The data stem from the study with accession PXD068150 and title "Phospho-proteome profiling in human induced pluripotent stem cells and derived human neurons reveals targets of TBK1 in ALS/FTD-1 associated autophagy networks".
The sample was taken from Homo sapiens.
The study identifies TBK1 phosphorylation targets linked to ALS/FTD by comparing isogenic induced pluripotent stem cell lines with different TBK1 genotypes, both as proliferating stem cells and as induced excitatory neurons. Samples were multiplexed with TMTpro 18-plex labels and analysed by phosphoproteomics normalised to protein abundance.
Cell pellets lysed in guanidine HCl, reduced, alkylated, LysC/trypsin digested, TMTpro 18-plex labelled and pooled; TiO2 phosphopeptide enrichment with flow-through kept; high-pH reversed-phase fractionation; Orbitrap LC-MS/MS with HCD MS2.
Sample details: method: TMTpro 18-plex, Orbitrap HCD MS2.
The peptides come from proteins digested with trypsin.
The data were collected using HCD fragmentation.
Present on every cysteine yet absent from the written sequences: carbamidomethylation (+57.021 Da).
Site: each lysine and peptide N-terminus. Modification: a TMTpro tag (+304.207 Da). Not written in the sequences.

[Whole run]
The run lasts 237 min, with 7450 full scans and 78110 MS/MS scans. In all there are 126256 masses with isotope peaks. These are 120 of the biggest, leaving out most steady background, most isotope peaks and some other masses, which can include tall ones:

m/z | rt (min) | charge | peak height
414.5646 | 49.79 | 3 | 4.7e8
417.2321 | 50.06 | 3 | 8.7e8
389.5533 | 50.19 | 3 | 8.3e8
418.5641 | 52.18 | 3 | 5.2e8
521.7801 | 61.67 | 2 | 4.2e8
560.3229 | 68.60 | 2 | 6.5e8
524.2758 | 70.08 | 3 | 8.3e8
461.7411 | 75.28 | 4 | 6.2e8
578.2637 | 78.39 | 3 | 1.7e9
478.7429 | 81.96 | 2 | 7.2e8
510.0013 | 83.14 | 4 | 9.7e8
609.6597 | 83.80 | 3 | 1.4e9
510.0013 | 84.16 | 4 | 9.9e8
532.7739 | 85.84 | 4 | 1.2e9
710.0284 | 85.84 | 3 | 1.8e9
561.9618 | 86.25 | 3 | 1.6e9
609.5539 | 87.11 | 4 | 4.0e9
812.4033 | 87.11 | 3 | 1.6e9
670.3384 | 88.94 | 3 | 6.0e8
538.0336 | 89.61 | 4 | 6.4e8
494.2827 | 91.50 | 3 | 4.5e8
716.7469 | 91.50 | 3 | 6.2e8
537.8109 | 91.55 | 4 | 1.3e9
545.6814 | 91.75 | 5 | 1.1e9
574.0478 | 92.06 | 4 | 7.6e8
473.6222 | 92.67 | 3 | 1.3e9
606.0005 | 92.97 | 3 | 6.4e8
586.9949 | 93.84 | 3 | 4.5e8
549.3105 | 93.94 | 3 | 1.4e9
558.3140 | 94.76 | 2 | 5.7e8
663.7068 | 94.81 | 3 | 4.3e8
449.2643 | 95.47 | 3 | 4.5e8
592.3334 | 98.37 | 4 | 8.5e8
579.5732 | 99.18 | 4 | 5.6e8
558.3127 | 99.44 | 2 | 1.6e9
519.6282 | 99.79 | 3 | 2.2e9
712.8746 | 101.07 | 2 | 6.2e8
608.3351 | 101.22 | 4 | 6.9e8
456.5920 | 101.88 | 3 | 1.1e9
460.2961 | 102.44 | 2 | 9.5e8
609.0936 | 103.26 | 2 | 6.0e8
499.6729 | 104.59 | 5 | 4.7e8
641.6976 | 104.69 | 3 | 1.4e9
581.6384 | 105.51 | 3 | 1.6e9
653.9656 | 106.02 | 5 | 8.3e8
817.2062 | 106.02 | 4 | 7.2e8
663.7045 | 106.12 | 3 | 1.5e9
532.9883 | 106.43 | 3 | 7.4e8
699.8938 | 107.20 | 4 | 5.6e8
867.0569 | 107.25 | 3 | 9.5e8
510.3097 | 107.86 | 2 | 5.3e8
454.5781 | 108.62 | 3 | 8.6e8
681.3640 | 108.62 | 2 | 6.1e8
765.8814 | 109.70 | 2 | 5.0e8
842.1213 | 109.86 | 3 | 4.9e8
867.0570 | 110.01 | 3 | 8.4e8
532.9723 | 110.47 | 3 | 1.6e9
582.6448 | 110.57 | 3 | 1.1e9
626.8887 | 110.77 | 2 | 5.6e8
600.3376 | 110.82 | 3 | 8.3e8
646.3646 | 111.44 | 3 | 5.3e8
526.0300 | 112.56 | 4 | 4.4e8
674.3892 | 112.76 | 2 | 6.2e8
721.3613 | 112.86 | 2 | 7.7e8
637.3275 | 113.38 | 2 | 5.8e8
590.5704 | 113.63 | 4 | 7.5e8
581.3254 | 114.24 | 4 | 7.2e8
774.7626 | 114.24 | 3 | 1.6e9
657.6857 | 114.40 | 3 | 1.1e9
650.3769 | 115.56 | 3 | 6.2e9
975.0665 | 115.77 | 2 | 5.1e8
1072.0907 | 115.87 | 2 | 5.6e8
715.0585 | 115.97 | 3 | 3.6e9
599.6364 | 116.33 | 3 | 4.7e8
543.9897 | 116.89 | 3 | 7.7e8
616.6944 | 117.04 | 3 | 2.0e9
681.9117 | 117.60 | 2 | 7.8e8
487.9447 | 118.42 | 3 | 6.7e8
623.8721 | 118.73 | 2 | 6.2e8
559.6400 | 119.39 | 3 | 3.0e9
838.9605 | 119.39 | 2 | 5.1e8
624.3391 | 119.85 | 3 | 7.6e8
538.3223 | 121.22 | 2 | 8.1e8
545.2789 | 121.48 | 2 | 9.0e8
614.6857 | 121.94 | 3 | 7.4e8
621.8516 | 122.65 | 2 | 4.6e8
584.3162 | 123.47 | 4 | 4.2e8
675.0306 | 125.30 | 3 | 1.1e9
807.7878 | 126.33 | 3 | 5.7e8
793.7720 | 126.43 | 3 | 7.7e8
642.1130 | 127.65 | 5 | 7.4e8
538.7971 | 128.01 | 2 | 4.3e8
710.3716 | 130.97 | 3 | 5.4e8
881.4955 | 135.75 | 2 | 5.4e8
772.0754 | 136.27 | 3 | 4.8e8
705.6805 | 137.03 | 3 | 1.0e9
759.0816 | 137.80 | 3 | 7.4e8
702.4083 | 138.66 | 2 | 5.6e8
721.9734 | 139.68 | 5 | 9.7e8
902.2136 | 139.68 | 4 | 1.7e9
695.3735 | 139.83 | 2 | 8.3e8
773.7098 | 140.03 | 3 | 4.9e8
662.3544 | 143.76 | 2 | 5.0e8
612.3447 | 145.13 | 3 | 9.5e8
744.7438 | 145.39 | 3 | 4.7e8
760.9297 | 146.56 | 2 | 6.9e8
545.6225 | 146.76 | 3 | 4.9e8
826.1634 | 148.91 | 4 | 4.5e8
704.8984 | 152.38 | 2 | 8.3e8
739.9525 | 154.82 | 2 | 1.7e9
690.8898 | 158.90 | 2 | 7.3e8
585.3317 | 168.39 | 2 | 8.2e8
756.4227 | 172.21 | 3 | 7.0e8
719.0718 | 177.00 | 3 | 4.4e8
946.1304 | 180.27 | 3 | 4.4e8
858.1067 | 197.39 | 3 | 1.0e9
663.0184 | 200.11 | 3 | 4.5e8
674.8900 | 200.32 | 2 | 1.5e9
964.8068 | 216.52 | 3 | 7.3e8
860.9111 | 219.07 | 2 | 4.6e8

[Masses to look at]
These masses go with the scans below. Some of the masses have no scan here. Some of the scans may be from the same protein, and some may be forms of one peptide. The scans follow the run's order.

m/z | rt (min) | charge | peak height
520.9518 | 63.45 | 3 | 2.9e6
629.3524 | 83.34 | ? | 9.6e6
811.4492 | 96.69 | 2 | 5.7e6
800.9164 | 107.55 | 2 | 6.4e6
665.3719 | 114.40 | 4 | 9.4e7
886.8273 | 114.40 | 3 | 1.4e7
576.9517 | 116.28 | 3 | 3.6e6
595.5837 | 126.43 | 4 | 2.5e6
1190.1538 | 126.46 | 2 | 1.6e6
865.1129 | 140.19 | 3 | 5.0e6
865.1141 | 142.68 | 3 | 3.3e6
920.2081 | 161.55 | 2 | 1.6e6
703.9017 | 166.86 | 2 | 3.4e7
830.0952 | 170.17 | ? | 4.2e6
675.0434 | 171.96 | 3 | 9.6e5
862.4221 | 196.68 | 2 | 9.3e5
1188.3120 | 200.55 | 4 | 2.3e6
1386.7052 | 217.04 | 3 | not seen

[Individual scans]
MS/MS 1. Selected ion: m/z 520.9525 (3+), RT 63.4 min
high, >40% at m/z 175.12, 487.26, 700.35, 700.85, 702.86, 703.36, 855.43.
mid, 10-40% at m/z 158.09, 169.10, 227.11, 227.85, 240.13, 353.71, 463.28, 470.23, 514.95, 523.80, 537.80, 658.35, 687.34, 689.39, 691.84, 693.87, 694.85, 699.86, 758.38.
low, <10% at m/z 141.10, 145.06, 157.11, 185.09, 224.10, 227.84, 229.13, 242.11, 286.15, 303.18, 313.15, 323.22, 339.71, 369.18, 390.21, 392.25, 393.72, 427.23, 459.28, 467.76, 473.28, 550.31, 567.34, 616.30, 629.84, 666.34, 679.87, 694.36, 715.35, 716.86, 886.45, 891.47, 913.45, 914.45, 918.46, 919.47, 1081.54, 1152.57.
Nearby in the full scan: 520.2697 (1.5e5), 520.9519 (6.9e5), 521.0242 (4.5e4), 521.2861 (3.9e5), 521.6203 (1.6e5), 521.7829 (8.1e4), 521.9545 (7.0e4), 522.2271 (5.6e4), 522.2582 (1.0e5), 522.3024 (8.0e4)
Explained peaks: 175.12 is y1; 303.18 is y3; 390.21 is y4; 487.26 is y5; 616.30 is y6; 687.34 is y7; 758.38 is y8; 855.43 is y9; 392.25 is b1; 463.28 is b2; 550.31 is b3; 353.71 is b4^2+; 473.28 is b7^2+; 537.80 is b8^2+; 629.84 is b10^2+; 658.35 is b11^2+; 693.87 is b12^2+; 157.11 is y1-H2O; 158.09 is y1-NH3; 229.13 is y2-NH3; 286.15 is y3-NH3; 470.23 is y5-NH3; 1081.54 is y11-NH3; 1152.57 is y12-NH3; 689.39 is b4-NH3; 393.72 is b5-NH3^2+; 514.95 is p-H2O^3+; 141.10 is int. PA-CO; 145.06 is int. SG; 169.10 is int. PA; 185.09 is int. PS; 224.10 is int. PSG-H2O; 240.13 is int. PAA; 242.11 is int. PSG; 313.15 is int. PSGA; 369.18 is int. PAAE
Proposed sequence: SASRPAAEPSGAR
Assignment confidence: 0.99

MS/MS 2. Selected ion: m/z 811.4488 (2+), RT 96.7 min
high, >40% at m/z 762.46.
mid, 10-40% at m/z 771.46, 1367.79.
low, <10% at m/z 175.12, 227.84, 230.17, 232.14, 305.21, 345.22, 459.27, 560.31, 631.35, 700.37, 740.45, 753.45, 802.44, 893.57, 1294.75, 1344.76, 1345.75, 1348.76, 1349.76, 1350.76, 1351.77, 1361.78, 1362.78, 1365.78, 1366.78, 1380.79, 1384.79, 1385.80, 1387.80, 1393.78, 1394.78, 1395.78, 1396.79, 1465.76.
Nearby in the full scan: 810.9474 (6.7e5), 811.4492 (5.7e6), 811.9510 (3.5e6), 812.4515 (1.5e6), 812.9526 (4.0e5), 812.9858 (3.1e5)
Explained peaks: 175.12 is y1; 232.14 is y2; 345.22 is y3; 459.27 is y4; 560.31 is y5; 631.35 is y6; 700.37 is y7-H3PO4; 893.57 is b3-H3PO4; 762.46 is p-H3PO4^2+; 802.44 is p-H2O^2+; 305.21 is cleaved tag
Proposed sequence: SKS(ph)ATNLGR
Assignment confidence: 0.80
Alternative assignments: S(ph)KSATNLGR [0.15]
These differ only in where the modification sits.

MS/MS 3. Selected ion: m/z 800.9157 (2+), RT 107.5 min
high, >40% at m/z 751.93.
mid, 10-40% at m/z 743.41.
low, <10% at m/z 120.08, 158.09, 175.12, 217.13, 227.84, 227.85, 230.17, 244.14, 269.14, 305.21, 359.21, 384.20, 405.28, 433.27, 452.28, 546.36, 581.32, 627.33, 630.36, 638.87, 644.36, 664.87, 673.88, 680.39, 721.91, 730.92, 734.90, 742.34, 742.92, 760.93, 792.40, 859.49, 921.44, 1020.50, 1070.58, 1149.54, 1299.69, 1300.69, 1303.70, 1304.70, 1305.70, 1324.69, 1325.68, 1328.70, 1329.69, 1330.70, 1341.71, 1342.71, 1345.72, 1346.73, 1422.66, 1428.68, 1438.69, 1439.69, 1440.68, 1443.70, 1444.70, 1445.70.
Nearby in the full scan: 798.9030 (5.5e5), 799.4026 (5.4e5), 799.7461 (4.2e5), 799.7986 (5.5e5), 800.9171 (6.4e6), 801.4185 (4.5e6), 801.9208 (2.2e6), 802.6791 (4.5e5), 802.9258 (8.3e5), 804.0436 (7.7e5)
Explained peaks: 175.12 is y1; 921.44 is y9; 1020.50 is y10; 1149.54 is y11; 452.28 is b1; 581.32 is b2; 680.39 is b3; 158.09 is y1-NH3; 792.40 is p-NH3^2+; 120.08 is imm F; 305.21 is cleaved tag
Proposed sequence: FEVSSASNAQTR
Assignment confidence: 0.90

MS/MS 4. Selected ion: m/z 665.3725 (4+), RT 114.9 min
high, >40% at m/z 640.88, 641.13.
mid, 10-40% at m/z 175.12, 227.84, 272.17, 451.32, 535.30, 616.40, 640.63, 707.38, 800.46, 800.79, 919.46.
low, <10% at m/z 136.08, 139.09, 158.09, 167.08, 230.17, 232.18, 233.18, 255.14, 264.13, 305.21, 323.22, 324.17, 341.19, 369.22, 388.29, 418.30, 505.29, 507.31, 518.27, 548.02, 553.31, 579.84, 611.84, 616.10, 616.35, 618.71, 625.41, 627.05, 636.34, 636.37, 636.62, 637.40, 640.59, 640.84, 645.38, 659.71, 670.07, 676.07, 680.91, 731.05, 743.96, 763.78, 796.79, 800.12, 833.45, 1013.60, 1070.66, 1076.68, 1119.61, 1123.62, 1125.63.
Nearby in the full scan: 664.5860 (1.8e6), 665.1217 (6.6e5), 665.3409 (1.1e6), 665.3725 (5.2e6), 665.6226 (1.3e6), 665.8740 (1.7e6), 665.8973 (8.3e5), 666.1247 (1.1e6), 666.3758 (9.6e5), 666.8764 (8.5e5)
Explained peaks: 175.12 is y1; 272.17 is y2; 418.30 is b1; 548.02 is b6^3+; 618.71 is b8^3+; 1013.60 is b10^2+; 676.07 is b10^3+; 158.09 is y1-NH3; 255.14 is y2-NH3; 341.19 is y3-H3PO4; 535.30 is y5-H3PO4; 636.34 is y6-H3PO4; 707.38 is y7-H3PO4; 919.46 is y9-H3PO4; 640.88 is p-H3PO4^4+; 305.21 is cleaved tag; 641.13 is p-H3PO4^4+ isotope
Proposed sequence: LKTEKEPDATPPS(ph)PR
Assignment confidence: 0.90
Alternative assignments: LKTEKEPDAT(ph)PPSPR [0.05]
These differ only in where the modification sits.

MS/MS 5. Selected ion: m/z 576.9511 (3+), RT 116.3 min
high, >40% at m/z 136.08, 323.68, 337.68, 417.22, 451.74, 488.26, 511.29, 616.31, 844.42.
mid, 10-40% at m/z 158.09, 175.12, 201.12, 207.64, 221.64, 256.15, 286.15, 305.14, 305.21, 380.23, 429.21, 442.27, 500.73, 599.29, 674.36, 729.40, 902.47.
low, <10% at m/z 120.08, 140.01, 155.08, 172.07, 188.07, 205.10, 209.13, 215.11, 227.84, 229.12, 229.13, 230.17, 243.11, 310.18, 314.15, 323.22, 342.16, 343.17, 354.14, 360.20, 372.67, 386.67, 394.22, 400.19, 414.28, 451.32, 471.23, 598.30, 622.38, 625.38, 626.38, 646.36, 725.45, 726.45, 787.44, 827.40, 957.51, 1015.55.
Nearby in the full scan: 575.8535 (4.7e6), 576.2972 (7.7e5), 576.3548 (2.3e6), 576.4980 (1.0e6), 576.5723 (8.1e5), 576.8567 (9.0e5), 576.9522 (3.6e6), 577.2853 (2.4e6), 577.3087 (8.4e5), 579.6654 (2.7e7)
Explained peaks: 175.12 is y1; 360.20 is y4; 417.22 is y5; 488.26 is y6; 616.31 is y7; 729.40 is y8; 844.42 is y9; 957.51 is y10; 442.27 is b1; 221.64 is b1^2+; 305.14 is b2^2+; 386.67 is b3^2+; 500.73 is b5^2+; 158.09 is y1-NH3; 229.13 is y2-NH3; 286.15 is y3-NH3; 343.17 is y4-NH3; 400.19 is y5-NH3; 471.23 is y6-NH3; 599.29 is y7-NH3; 827.40 is y9-NH3; 511.29 is b2-H3PO4; 256.15 is b2-H3PO4^2+; 674.36 is b3-H3PO4; 337.68 is b3-H3PO4^2+; 787.44 is b4-H3PO4; 394.22 is b4-H3PO4^2+; 902.47 is b5-H3PO4; 451.74 is b5-H3PO4^2+; 1015.55 is b6-H3PO4; 414.28 is a1; 172.07 is int. GGG; 201.12 is int. ID-CO; 229.12 is int. ID; 243.11 is int. AGGG; 314.15 is int. QAGG; 136.08 is imm Y; 305.21 is cleaved tag
Proposed sequence: HS(ph)YIDLQAGGGAR
Assignment confidence: 0.99

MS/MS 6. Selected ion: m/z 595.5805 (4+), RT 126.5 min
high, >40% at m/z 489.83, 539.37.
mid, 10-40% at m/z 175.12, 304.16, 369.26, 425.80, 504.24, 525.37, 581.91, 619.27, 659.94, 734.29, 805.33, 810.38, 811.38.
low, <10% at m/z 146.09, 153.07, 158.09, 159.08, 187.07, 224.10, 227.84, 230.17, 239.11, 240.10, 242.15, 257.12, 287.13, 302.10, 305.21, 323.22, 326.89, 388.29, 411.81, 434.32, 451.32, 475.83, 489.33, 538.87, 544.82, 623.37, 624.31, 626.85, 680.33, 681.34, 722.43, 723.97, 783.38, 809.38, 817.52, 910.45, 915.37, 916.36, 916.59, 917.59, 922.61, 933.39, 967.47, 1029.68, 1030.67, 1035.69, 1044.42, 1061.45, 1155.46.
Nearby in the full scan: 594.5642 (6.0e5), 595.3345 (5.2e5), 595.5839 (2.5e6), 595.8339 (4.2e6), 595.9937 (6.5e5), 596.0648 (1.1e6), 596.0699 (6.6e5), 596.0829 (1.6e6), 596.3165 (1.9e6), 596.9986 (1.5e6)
Explained peaks: 175.12 is y1; 304.16 is y2; 504.24 is y4; 619.27 is y5; 734.29 is y6; 805.33 is y7; 933.39 is y8; 1061.45 is y9; 369.26 is b1^2+; 425.80 is b2^2+; 489.83 is b3^2+; 539.37 is b4^2+; 659.94 is b6^2+; 723.97 is b7^2+; 158.09 is y1-NH3; 287.13 is y2-NH3; 915.37 is y8-H2O; 916.36 is y8-NH3; 1044.42 is y9-NH3; 159.08 is int. AD-CO; 187.07 is int. AD; 242.15 is int. IQ; 257.12 is int. QQ; 302.10 is int. ADD; 305.21 is cleaved tag
Proposed sequence: KIQVLQQQADDAEER
Assignment confidence: 0.99

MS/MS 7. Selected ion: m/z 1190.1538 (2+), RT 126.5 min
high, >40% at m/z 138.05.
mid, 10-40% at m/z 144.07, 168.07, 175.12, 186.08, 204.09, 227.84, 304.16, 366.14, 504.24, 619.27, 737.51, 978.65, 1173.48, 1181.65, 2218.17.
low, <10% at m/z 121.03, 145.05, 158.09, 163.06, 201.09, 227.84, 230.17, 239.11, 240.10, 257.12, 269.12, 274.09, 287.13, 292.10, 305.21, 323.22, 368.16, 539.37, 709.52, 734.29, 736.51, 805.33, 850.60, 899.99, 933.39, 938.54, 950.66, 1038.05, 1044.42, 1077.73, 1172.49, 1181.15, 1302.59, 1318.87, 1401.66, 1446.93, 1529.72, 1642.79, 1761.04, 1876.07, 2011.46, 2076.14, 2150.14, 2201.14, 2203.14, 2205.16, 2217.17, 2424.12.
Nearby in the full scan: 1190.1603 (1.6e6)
The same neutral mass as scan 6, in a different charge state and at about the same time. Recurring here: scan 6's y1, y2, y4, y5, y6, y7 and y8.
Explained peaks: 175.12 is y1; 304.16 is y2; 504.24 is y4; 619.27 is y5; 734.29 is y6; 805.33 is y7; 933.39 is y8; 1302.59 is y11; 1401.66 is y12; 1529.72 is y13; 1642.79 is y14; 737.51 is b1; 850.60 is b2; 978.65 is b3; 1077.73 is b4; 1318.87 is b6; 1446.93 is b7; 1761.04 is b10; 1876.07 is b11; 938.54 is b11^2+; 2076.14 is b13; 158.09 is y1-NH3; 287.13 is y2-NH3; 1044.42 is y9-NH3; 709.52 is a1; 950.66 is a3; 1181.15 is p-H2O^2+; 1181.65 is p-NH3^2+; 201.09 is int. AE; 257.12 is int. QQ; 305.21 is cleaved tag
Proposed sequence: KIQVLQQQADDAEER
Assignment confidence: 0.99

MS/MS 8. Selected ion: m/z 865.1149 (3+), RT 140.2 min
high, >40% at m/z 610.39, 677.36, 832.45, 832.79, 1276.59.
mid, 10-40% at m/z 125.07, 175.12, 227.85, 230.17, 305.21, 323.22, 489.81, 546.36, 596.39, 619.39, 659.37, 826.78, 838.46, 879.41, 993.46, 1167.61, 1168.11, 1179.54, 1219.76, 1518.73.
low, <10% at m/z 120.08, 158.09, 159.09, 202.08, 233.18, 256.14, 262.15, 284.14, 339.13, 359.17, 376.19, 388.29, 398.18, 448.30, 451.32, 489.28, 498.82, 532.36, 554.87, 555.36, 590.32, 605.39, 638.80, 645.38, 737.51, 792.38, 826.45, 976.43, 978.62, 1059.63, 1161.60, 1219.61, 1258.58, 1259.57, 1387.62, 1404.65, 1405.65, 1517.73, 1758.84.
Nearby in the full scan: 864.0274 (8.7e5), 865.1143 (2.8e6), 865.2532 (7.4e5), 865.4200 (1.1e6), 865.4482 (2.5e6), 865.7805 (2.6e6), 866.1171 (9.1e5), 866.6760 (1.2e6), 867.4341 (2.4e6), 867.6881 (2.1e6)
Explained peaks: 175.12 is y1; 262.15 is y2; 376.19 is y3; 489.28 is y4; 590.32 is y5; 677.36 is y6; 792.38 is y7; 879.41 is y8; 993.46 is y9; 1179.54 is y10; 1276.59 is y11; 638.80 is y11^2+; 1404.65 is y12; 1517.73 is y13; 737.51 is b1; 448.30 is b3^2+; 659.37 is b6^2+; 158.09 is y1-NH3; 359.17 is y3-NH3; 976.43 is y9-NH3; 1258.58 is y11-H2O; 1259.57 is y11-NH3; 1387.62 is y12-NH3; 1758.84 is y16-H3PO4; 978.62 is b4-H3PO4; 489.81 is b4-H3PO4^2+; 546.36 is b5-H3PO4^2+; 1219.76 is b6-H3PO4; 610.39 is b6-H3PO4^2+; 832.45 is p-H3PO4^3+; 202.08 is int. NS; 256.14 is int. PW-CO; 284.14 is int. PW; 398.18 is int. PWN; 159.09 is imm W; 305.21 is cleaved tag; 832.79 is p-H3PO4^3+ isotope; 1405.65 is y12 isotope; 1518.73 is y13 isotope
Proposed sequence: KTGT(ph)LQPWNSDSTLNSR
Assignment confidence: 0.95

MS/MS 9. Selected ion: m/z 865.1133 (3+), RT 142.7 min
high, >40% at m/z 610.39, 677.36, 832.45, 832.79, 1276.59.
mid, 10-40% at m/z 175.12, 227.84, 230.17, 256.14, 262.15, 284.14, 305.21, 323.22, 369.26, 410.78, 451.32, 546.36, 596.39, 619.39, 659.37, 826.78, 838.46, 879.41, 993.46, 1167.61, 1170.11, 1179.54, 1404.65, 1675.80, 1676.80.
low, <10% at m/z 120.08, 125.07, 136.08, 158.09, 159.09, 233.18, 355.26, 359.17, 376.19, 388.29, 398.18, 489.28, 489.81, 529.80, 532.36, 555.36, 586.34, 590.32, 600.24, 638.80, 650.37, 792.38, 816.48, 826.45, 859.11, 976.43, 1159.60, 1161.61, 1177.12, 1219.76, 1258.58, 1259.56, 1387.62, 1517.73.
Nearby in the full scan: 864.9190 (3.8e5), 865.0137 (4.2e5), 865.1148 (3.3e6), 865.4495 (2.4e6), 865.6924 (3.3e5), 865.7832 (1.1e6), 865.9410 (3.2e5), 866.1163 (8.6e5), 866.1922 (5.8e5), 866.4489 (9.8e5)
The same precursor as scan 8, but 2 min later. A modification may sit on another residue here, which would move the fragments between the two sites. Recurring here: scan 8's y7, y8, y9, y10, y11, y11^2+, y12 and y13.
Explained peaks: 175.12 is y1; 262.15 is y2; 376.19 is y3; 489.28 is y4; 590.32 is y5; 677.36 is y6; 792.38 is y7; 879.41 is y8; 993.46 is y9; 1179.54 is y10; 1276.59 is y11; 638.80 is y11^2+; 1404.65 is y12; 1517.73 is y13; 1675.80 is y15; 369.26 is b1^2+; 659.37 is b6^2+; 158.09 is y1-NH3; 359.17 is y3-NH3; 976.43 is y9-NH3; 1258.58 is y11-H2O; 1259.56 is y11-NH3; 1387.62 is y12-NH3; 410.78 is b2-H3PO4^2+; 489.81 is b4-H3PO4^2+; 529.80 is b4-H2O^2+; 546.36 is b5-H3PO4^2+; 586.34 is b5-H2O^2+; 1219.76 is b6-H3PO4; 610.39 is b6-H3PO4^2+; 650.37 is b6-H2O^2+; 832.45 is p-H3PO4^3+; 859.11 is p-H2O^3+; 256.14 is int. PW-CO; 284.14 is int. PW; 398.18 is int. PWN; 600.24 is int. PWNSD; 159.09 is imm W; 305.21 is cleaved tag; 832.79 is p-H3PO4^3+ isotope; 1676.80 is y15 isotope
Proposed sequence: KT(ph)GTLQPWNSDSTLNSR
Assignment confidence: 0.98

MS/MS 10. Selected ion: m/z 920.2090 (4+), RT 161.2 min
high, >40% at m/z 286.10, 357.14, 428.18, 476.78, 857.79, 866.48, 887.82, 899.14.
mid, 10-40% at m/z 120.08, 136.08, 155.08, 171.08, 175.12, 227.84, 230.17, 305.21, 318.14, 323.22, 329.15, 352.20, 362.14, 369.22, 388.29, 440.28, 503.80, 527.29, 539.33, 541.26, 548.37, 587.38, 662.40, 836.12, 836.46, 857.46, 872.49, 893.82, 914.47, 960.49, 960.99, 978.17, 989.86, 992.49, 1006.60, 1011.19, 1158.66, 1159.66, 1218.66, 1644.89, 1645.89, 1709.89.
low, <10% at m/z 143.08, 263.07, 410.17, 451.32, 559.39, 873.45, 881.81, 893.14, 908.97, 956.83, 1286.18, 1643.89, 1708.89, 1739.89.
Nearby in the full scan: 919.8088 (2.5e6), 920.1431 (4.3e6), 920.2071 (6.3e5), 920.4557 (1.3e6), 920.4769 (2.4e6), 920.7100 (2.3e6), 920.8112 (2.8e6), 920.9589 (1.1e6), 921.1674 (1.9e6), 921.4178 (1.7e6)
Explained peaks: no assignments
Proposed sequence: not identified

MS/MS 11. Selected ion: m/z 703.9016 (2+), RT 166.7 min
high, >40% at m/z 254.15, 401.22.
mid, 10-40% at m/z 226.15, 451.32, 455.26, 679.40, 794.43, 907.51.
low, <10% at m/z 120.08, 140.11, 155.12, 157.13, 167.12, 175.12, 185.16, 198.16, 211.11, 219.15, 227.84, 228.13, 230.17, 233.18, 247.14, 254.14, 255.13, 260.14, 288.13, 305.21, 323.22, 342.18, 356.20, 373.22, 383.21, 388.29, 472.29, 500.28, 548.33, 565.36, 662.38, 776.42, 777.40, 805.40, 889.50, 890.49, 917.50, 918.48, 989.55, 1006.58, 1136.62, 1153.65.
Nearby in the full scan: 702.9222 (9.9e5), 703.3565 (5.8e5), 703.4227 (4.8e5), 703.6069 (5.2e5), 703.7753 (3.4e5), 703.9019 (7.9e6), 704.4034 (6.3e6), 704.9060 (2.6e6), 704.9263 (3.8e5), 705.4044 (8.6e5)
Explained peaks: 175.12 is y1; 401.22 is y3; 500.28 is y4; 565.36 is b2; 679.40 is b3; 907.51 is b5; 1006.58 is b6; 383.21 is y3-H2O; 662.38 is b3-NH3; 889.50 is b5-H2O; 890.49 is b5-NH3; 989.55 is b6-NH3; 120.08 is imm F; 305.21 is cleaved tag
Proposed sequence: LFNLDVPER
Assignment confidence: 0.55

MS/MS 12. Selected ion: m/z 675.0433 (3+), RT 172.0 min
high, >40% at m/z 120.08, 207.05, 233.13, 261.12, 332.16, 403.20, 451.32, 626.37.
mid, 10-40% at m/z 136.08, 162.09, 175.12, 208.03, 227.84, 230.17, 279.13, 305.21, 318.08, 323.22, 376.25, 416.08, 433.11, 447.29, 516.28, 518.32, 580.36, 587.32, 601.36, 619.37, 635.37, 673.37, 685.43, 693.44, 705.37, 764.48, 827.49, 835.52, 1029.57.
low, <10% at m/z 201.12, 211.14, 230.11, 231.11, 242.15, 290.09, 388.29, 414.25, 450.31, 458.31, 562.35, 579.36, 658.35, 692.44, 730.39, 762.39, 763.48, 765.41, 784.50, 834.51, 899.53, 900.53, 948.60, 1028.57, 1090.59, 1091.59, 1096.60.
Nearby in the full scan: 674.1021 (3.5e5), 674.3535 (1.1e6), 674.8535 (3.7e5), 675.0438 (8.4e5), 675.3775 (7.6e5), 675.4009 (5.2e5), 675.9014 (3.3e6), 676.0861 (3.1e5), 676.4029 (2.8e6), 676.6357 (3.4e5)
Explained peaks: 175.12 is y1; 458.31 is y4; 685.43 is y6; 784.50 is y7; 899.53 is y8; 1028.57 is y9; 376.25 is b1; 447.29 is b2; 518.32 is b3; 619.37 is b4; 601.36 is b4-H2O; 120.08 is imm F; 305.21 is cleaved tag; 900.53 is y8 isotope
Proposed sequence: AAATFTQEDVNLGLIR
Assignment confidence: 0.99

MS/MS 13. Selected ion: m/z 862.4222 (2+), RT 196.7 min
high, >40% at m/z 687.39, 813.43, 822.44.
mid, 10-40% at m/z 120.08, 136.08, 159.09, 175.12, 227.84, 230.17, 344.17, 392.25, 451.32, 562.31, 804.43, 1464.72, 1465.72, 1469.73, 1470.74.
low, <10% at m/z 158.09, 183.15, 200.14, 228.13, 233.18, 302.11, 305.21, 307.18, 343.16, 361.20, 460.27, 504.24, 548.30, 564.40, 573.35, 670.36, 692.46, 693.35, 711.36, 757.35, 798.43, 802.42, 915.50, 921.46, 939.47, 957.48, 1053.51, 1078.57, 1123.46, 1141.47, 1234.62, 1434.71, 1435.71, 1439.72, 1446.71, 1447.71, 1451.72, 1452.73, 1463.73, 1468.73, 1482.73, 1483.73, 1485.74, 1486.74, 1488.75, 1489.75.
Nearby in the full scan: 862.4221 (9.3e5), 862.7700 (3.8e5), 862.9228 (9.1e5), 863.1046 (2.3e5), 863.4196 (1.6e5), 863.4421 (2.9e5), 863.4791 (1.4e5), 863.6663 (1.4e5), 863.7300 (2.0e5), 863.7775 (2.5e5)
Explained peaks: 175.12 is y1; 361.20 is y2; 460.27 is y3; 573.35 is y4; 687.39 is y5; 802.42 is y6; 915.50 is y7; 1078.57 is y8; 392.25 is b1; 158.09 is y1-NH3; 344.17 is y2-NH3; 670.36 is y5-NH3; 1234.62 is y10-H3PO4; 548.30 is b3-H3PO4; 711.36 is b4-H3PO4; 939.47 is b6-H3PO4; 1053.51 is b7-H3PO4; 813.43 is p-H3PO4^2+; 200.14 is int. NL-CO; 228.13 is int. NL; 343.16 is int. LDN; 136.08 is imm Y; 159.09 is imm W; 305.21 is cleaved tag
Proposed sequence: SSS(ph)YLDNLVWR
Assignment confidence: 0.70
Alternative assignments: SS(ph)SYLDNLVWR [0.30]
These differ only in where the modification sits.

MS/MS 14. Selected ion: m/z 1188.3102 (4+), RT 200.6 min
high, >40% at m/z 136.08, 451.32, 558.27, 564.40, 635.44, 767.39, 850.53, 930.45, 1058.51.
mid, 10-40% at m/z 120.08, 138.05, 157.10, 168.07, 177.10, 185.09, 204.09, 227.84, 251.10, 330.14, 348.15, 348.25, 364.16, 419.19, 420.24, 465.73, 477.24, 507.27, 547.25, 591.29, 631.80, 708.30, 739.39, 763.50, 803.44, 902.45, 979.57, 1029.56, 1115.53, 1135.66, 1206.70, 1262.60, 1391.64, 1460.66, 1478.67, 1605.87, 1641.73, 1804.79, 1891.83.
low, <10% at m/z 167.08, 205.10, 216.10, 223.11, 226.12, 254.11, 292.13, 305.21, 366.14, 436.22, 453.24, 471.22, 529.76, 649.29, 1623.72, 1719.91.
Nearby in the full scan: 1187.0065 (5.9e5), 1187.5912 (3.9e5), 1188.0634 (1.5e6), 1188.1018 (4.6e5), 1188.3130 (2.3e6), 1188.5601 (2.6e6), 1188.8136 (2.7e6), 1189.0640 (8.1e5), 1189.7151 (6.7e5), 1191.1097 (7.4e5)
Explained peaks: 451.32 is y1; 564.40 is y2; 635.44 is y3; 763.50 is y4; 850.53 is y5; 979.57 is y6; 1135.66 is y8; 1206.70 is y9; 1605.87 is y13; 803.44 is y13^2+; 1719.91 is y14; 1029.56 is y18^2+; 420.24 is b1; 507.27 is b2; 767.39 is b4; 930.45 is b5; 1058.51 is b6; 1115.53 is b7; 1262.60 is b8; 1391.64 is b9; 1478.67 is b10; 1641.73 is b11; 1804.79 is b12; 1891.83 is b13; 1460.66 is b10-H2O; 1623.72 is b11-H2O; 739.39 is a4; 902.45 is a5; 157.10 is int. GV; 167.08 is int. SP-H2O; 177.10 is int. GF-CO; 185.09 is int. SP; 205.10 is int. GF; 216.10 is int. QS; 223.11 is int. SY-CO; 226.12 is int. PGA; 251.10 is int. SY; 292.13 is int. YQ; 330.14 is int. SPY-H2O; 348.15 is int. SPY; 419.19 is int. PSYA; 453.24 is int. PGALN; 471.22 is int. PSSQA; 547.25 is int. PSYAQ; 120.08 is imm F; 136.08 is imm Y; 305.21 is cleaved tag
Proposed sequence: DSPYYQGFESYYSPSYAQSS(ph)PGALNPSSQAGVESQALK with an M+1 precursor
Assignment confidence: 0.55
Alternative assignments: DSPYYQGFESYYSPS(ph)YAQSSPGALNPSSQAGVESQALK with an M+1 precursor [0.20]; DSPYYQGFESYYSPSYAQS(ph)SPGALNPSSQAGVESQALK with an M+1 precursor [0.15]
These differ only in where the modification sits.

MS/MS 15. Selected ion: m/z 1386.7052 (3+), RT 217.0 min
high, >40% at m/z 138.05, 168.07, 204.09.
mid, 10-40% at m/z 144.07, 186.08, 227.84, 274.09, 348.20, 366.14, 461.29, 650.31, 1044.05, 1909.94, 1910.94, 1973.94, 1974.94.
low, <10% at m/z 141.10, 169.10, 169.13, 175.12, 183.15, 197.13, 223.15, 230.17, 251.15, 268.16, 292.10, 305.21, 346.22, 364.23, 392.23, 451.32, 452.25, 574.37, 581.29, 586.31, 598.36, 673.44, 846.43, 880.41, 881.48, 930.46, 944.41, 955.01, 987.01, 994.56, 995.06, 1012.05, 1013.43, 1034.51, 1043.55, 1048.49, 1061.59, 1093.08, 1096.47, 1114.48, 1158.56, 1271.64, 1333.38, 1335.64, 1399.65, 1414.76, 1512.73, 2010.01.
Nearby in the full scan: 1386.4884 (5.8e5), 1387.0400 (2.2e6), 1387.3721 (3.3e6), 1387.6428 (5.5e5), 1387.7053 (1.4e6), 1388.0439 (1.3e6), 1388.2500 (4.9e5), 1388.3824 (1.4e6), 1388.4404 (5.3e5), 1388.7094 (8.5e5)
Explained peaks: 175.12 is y1; 1048.49 is y8; 1335.64 is y11; 1973.94 is y17; 452.25 is b1; 581.29 is b2; 944.41 is b5; 1399.65 is b10; 1512.73 is b11; 930.46 is b14^2+; 987.01 is b15^2+; 1043.55 is b16^2+; 1093.08 is b17^2+; 598.36 is y5-CH4SO; 1158.56 is y10-CH4SO; 1271.64 is y11-CH4SO; 880.41 is y15-H2O^2+; 1909.94 is y17-CH4SO; 650.31 is b3-H3PO4; 846.43 is b5-H3PO4; 1013.43 is b6-H2O; 1034.51 is b7-H3PO4; 1114.48 is b7-H2O; 1414.76 is b11-H3PO4; 881.48 is b14-H3PO4^2+; 994.56 is b16-H3PO4^2+; 305.21 is cleaved tag; 995.06 is b16-H3PO4^2+ isotope; 1044.05 is b16^2+ isotope; 1910.94 is y17-CH4SO isotope; 1974.94 is y17 isotope
Proposed sequence: M(ox)ES(ph)PVSTPAVLPIHLLVPVVNNDISSPCEQIM(ox)VR
Assignment confidence: 0.90

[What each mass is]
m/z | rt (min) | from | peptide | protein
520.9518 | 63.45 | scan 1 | SASRPAAEPSGAR | FAM171A2
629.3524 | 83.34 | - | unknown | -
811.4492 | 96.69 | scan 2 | SKS(ph)ATNLGR (site uncertain) | RACGAP1
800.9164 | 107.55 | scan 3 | FEVSSASNAQTR | FRAS1
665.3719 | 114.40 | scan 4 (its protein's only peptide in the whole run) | LKTEKEPDATPPS(ph)PR (site uncertain) | ERCC5 (rests on one peptide)
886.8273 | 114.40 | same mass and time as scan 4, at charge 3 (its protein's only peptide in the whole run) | LKTEKEPDATPPS(ph)PR (site uncertain) | ERCC5 (rests on one peptide)
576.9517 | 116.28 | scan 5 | HS(ph)YIDLQAGGGAR | FAM171A2
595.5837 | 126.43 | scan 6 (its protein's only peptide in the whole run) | KIQVLQQQADDAEER | TPM3 (or a close relative) (rests on one peptide)
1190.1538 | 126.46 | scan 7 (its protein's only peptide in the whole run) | KIQVLQQQADDAEER | TPM3 (or a close relative) (rests on one peptide)
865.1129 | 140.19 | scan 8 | KTGT(ph)LQPWNSDSTLNSR | RACGAP1
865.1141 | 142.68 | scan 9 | KT(ph)GTLQPWNSDSTLNSR | RACGAP1
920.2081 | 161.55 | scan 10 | unknown | -
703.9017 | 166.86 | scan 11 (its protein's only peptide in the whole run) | LFNLDVPER (uncertain) | CILP2, if the peptide is right (rests on one peptide)
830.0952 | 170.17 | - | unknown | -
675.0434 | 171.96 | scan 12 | AAATFTQEDVNLGLIR | FRAS1
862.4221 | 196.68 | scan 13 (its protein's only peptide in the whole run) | SSS(ph)YLDNLVWR (site uncertain) | MAPK6 (rests on one peptide)
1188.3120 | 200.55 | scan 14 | DSPYYQGFESYYSPSYAQSS(ph)PGALNPSSQAGVESQALK with an M+1 precursor (site uncertain) | ZNF609
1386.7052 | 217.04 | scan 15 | M(ox)ES(ph)PVSTPAVLPIHLLVPVVNNDISSPCEQIM(ox)VR | ZNF609

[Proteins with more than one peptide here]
- Scans 1 and 5: 2 peptides of Protein FAM171A2 (FAM171A2, A8MVW0). These scans cover residues 422-434 and 668-680 of its 826 residues.
- Scans 2, 8 and 9: 2 peptides of Rac GTPase-activating protein 1 (RACGAP1, Q9H0H5). These scans cover residues 248-264 and 613-621 of its 632 residues.
- Scans 3 and 12: 2 peptides of Extracellular matrix organizing protein FRAS1 (FRAS1, Q86XX4). These scans cover residues 1435-1446 and 2501-2516 of its 4008 residues.
- Scans 14 and 15: 2 peptides of Zinc finger protein 609 (ZNF609, O15014). These scans cover residues 250-283 and 888-925 of its 1411 residues.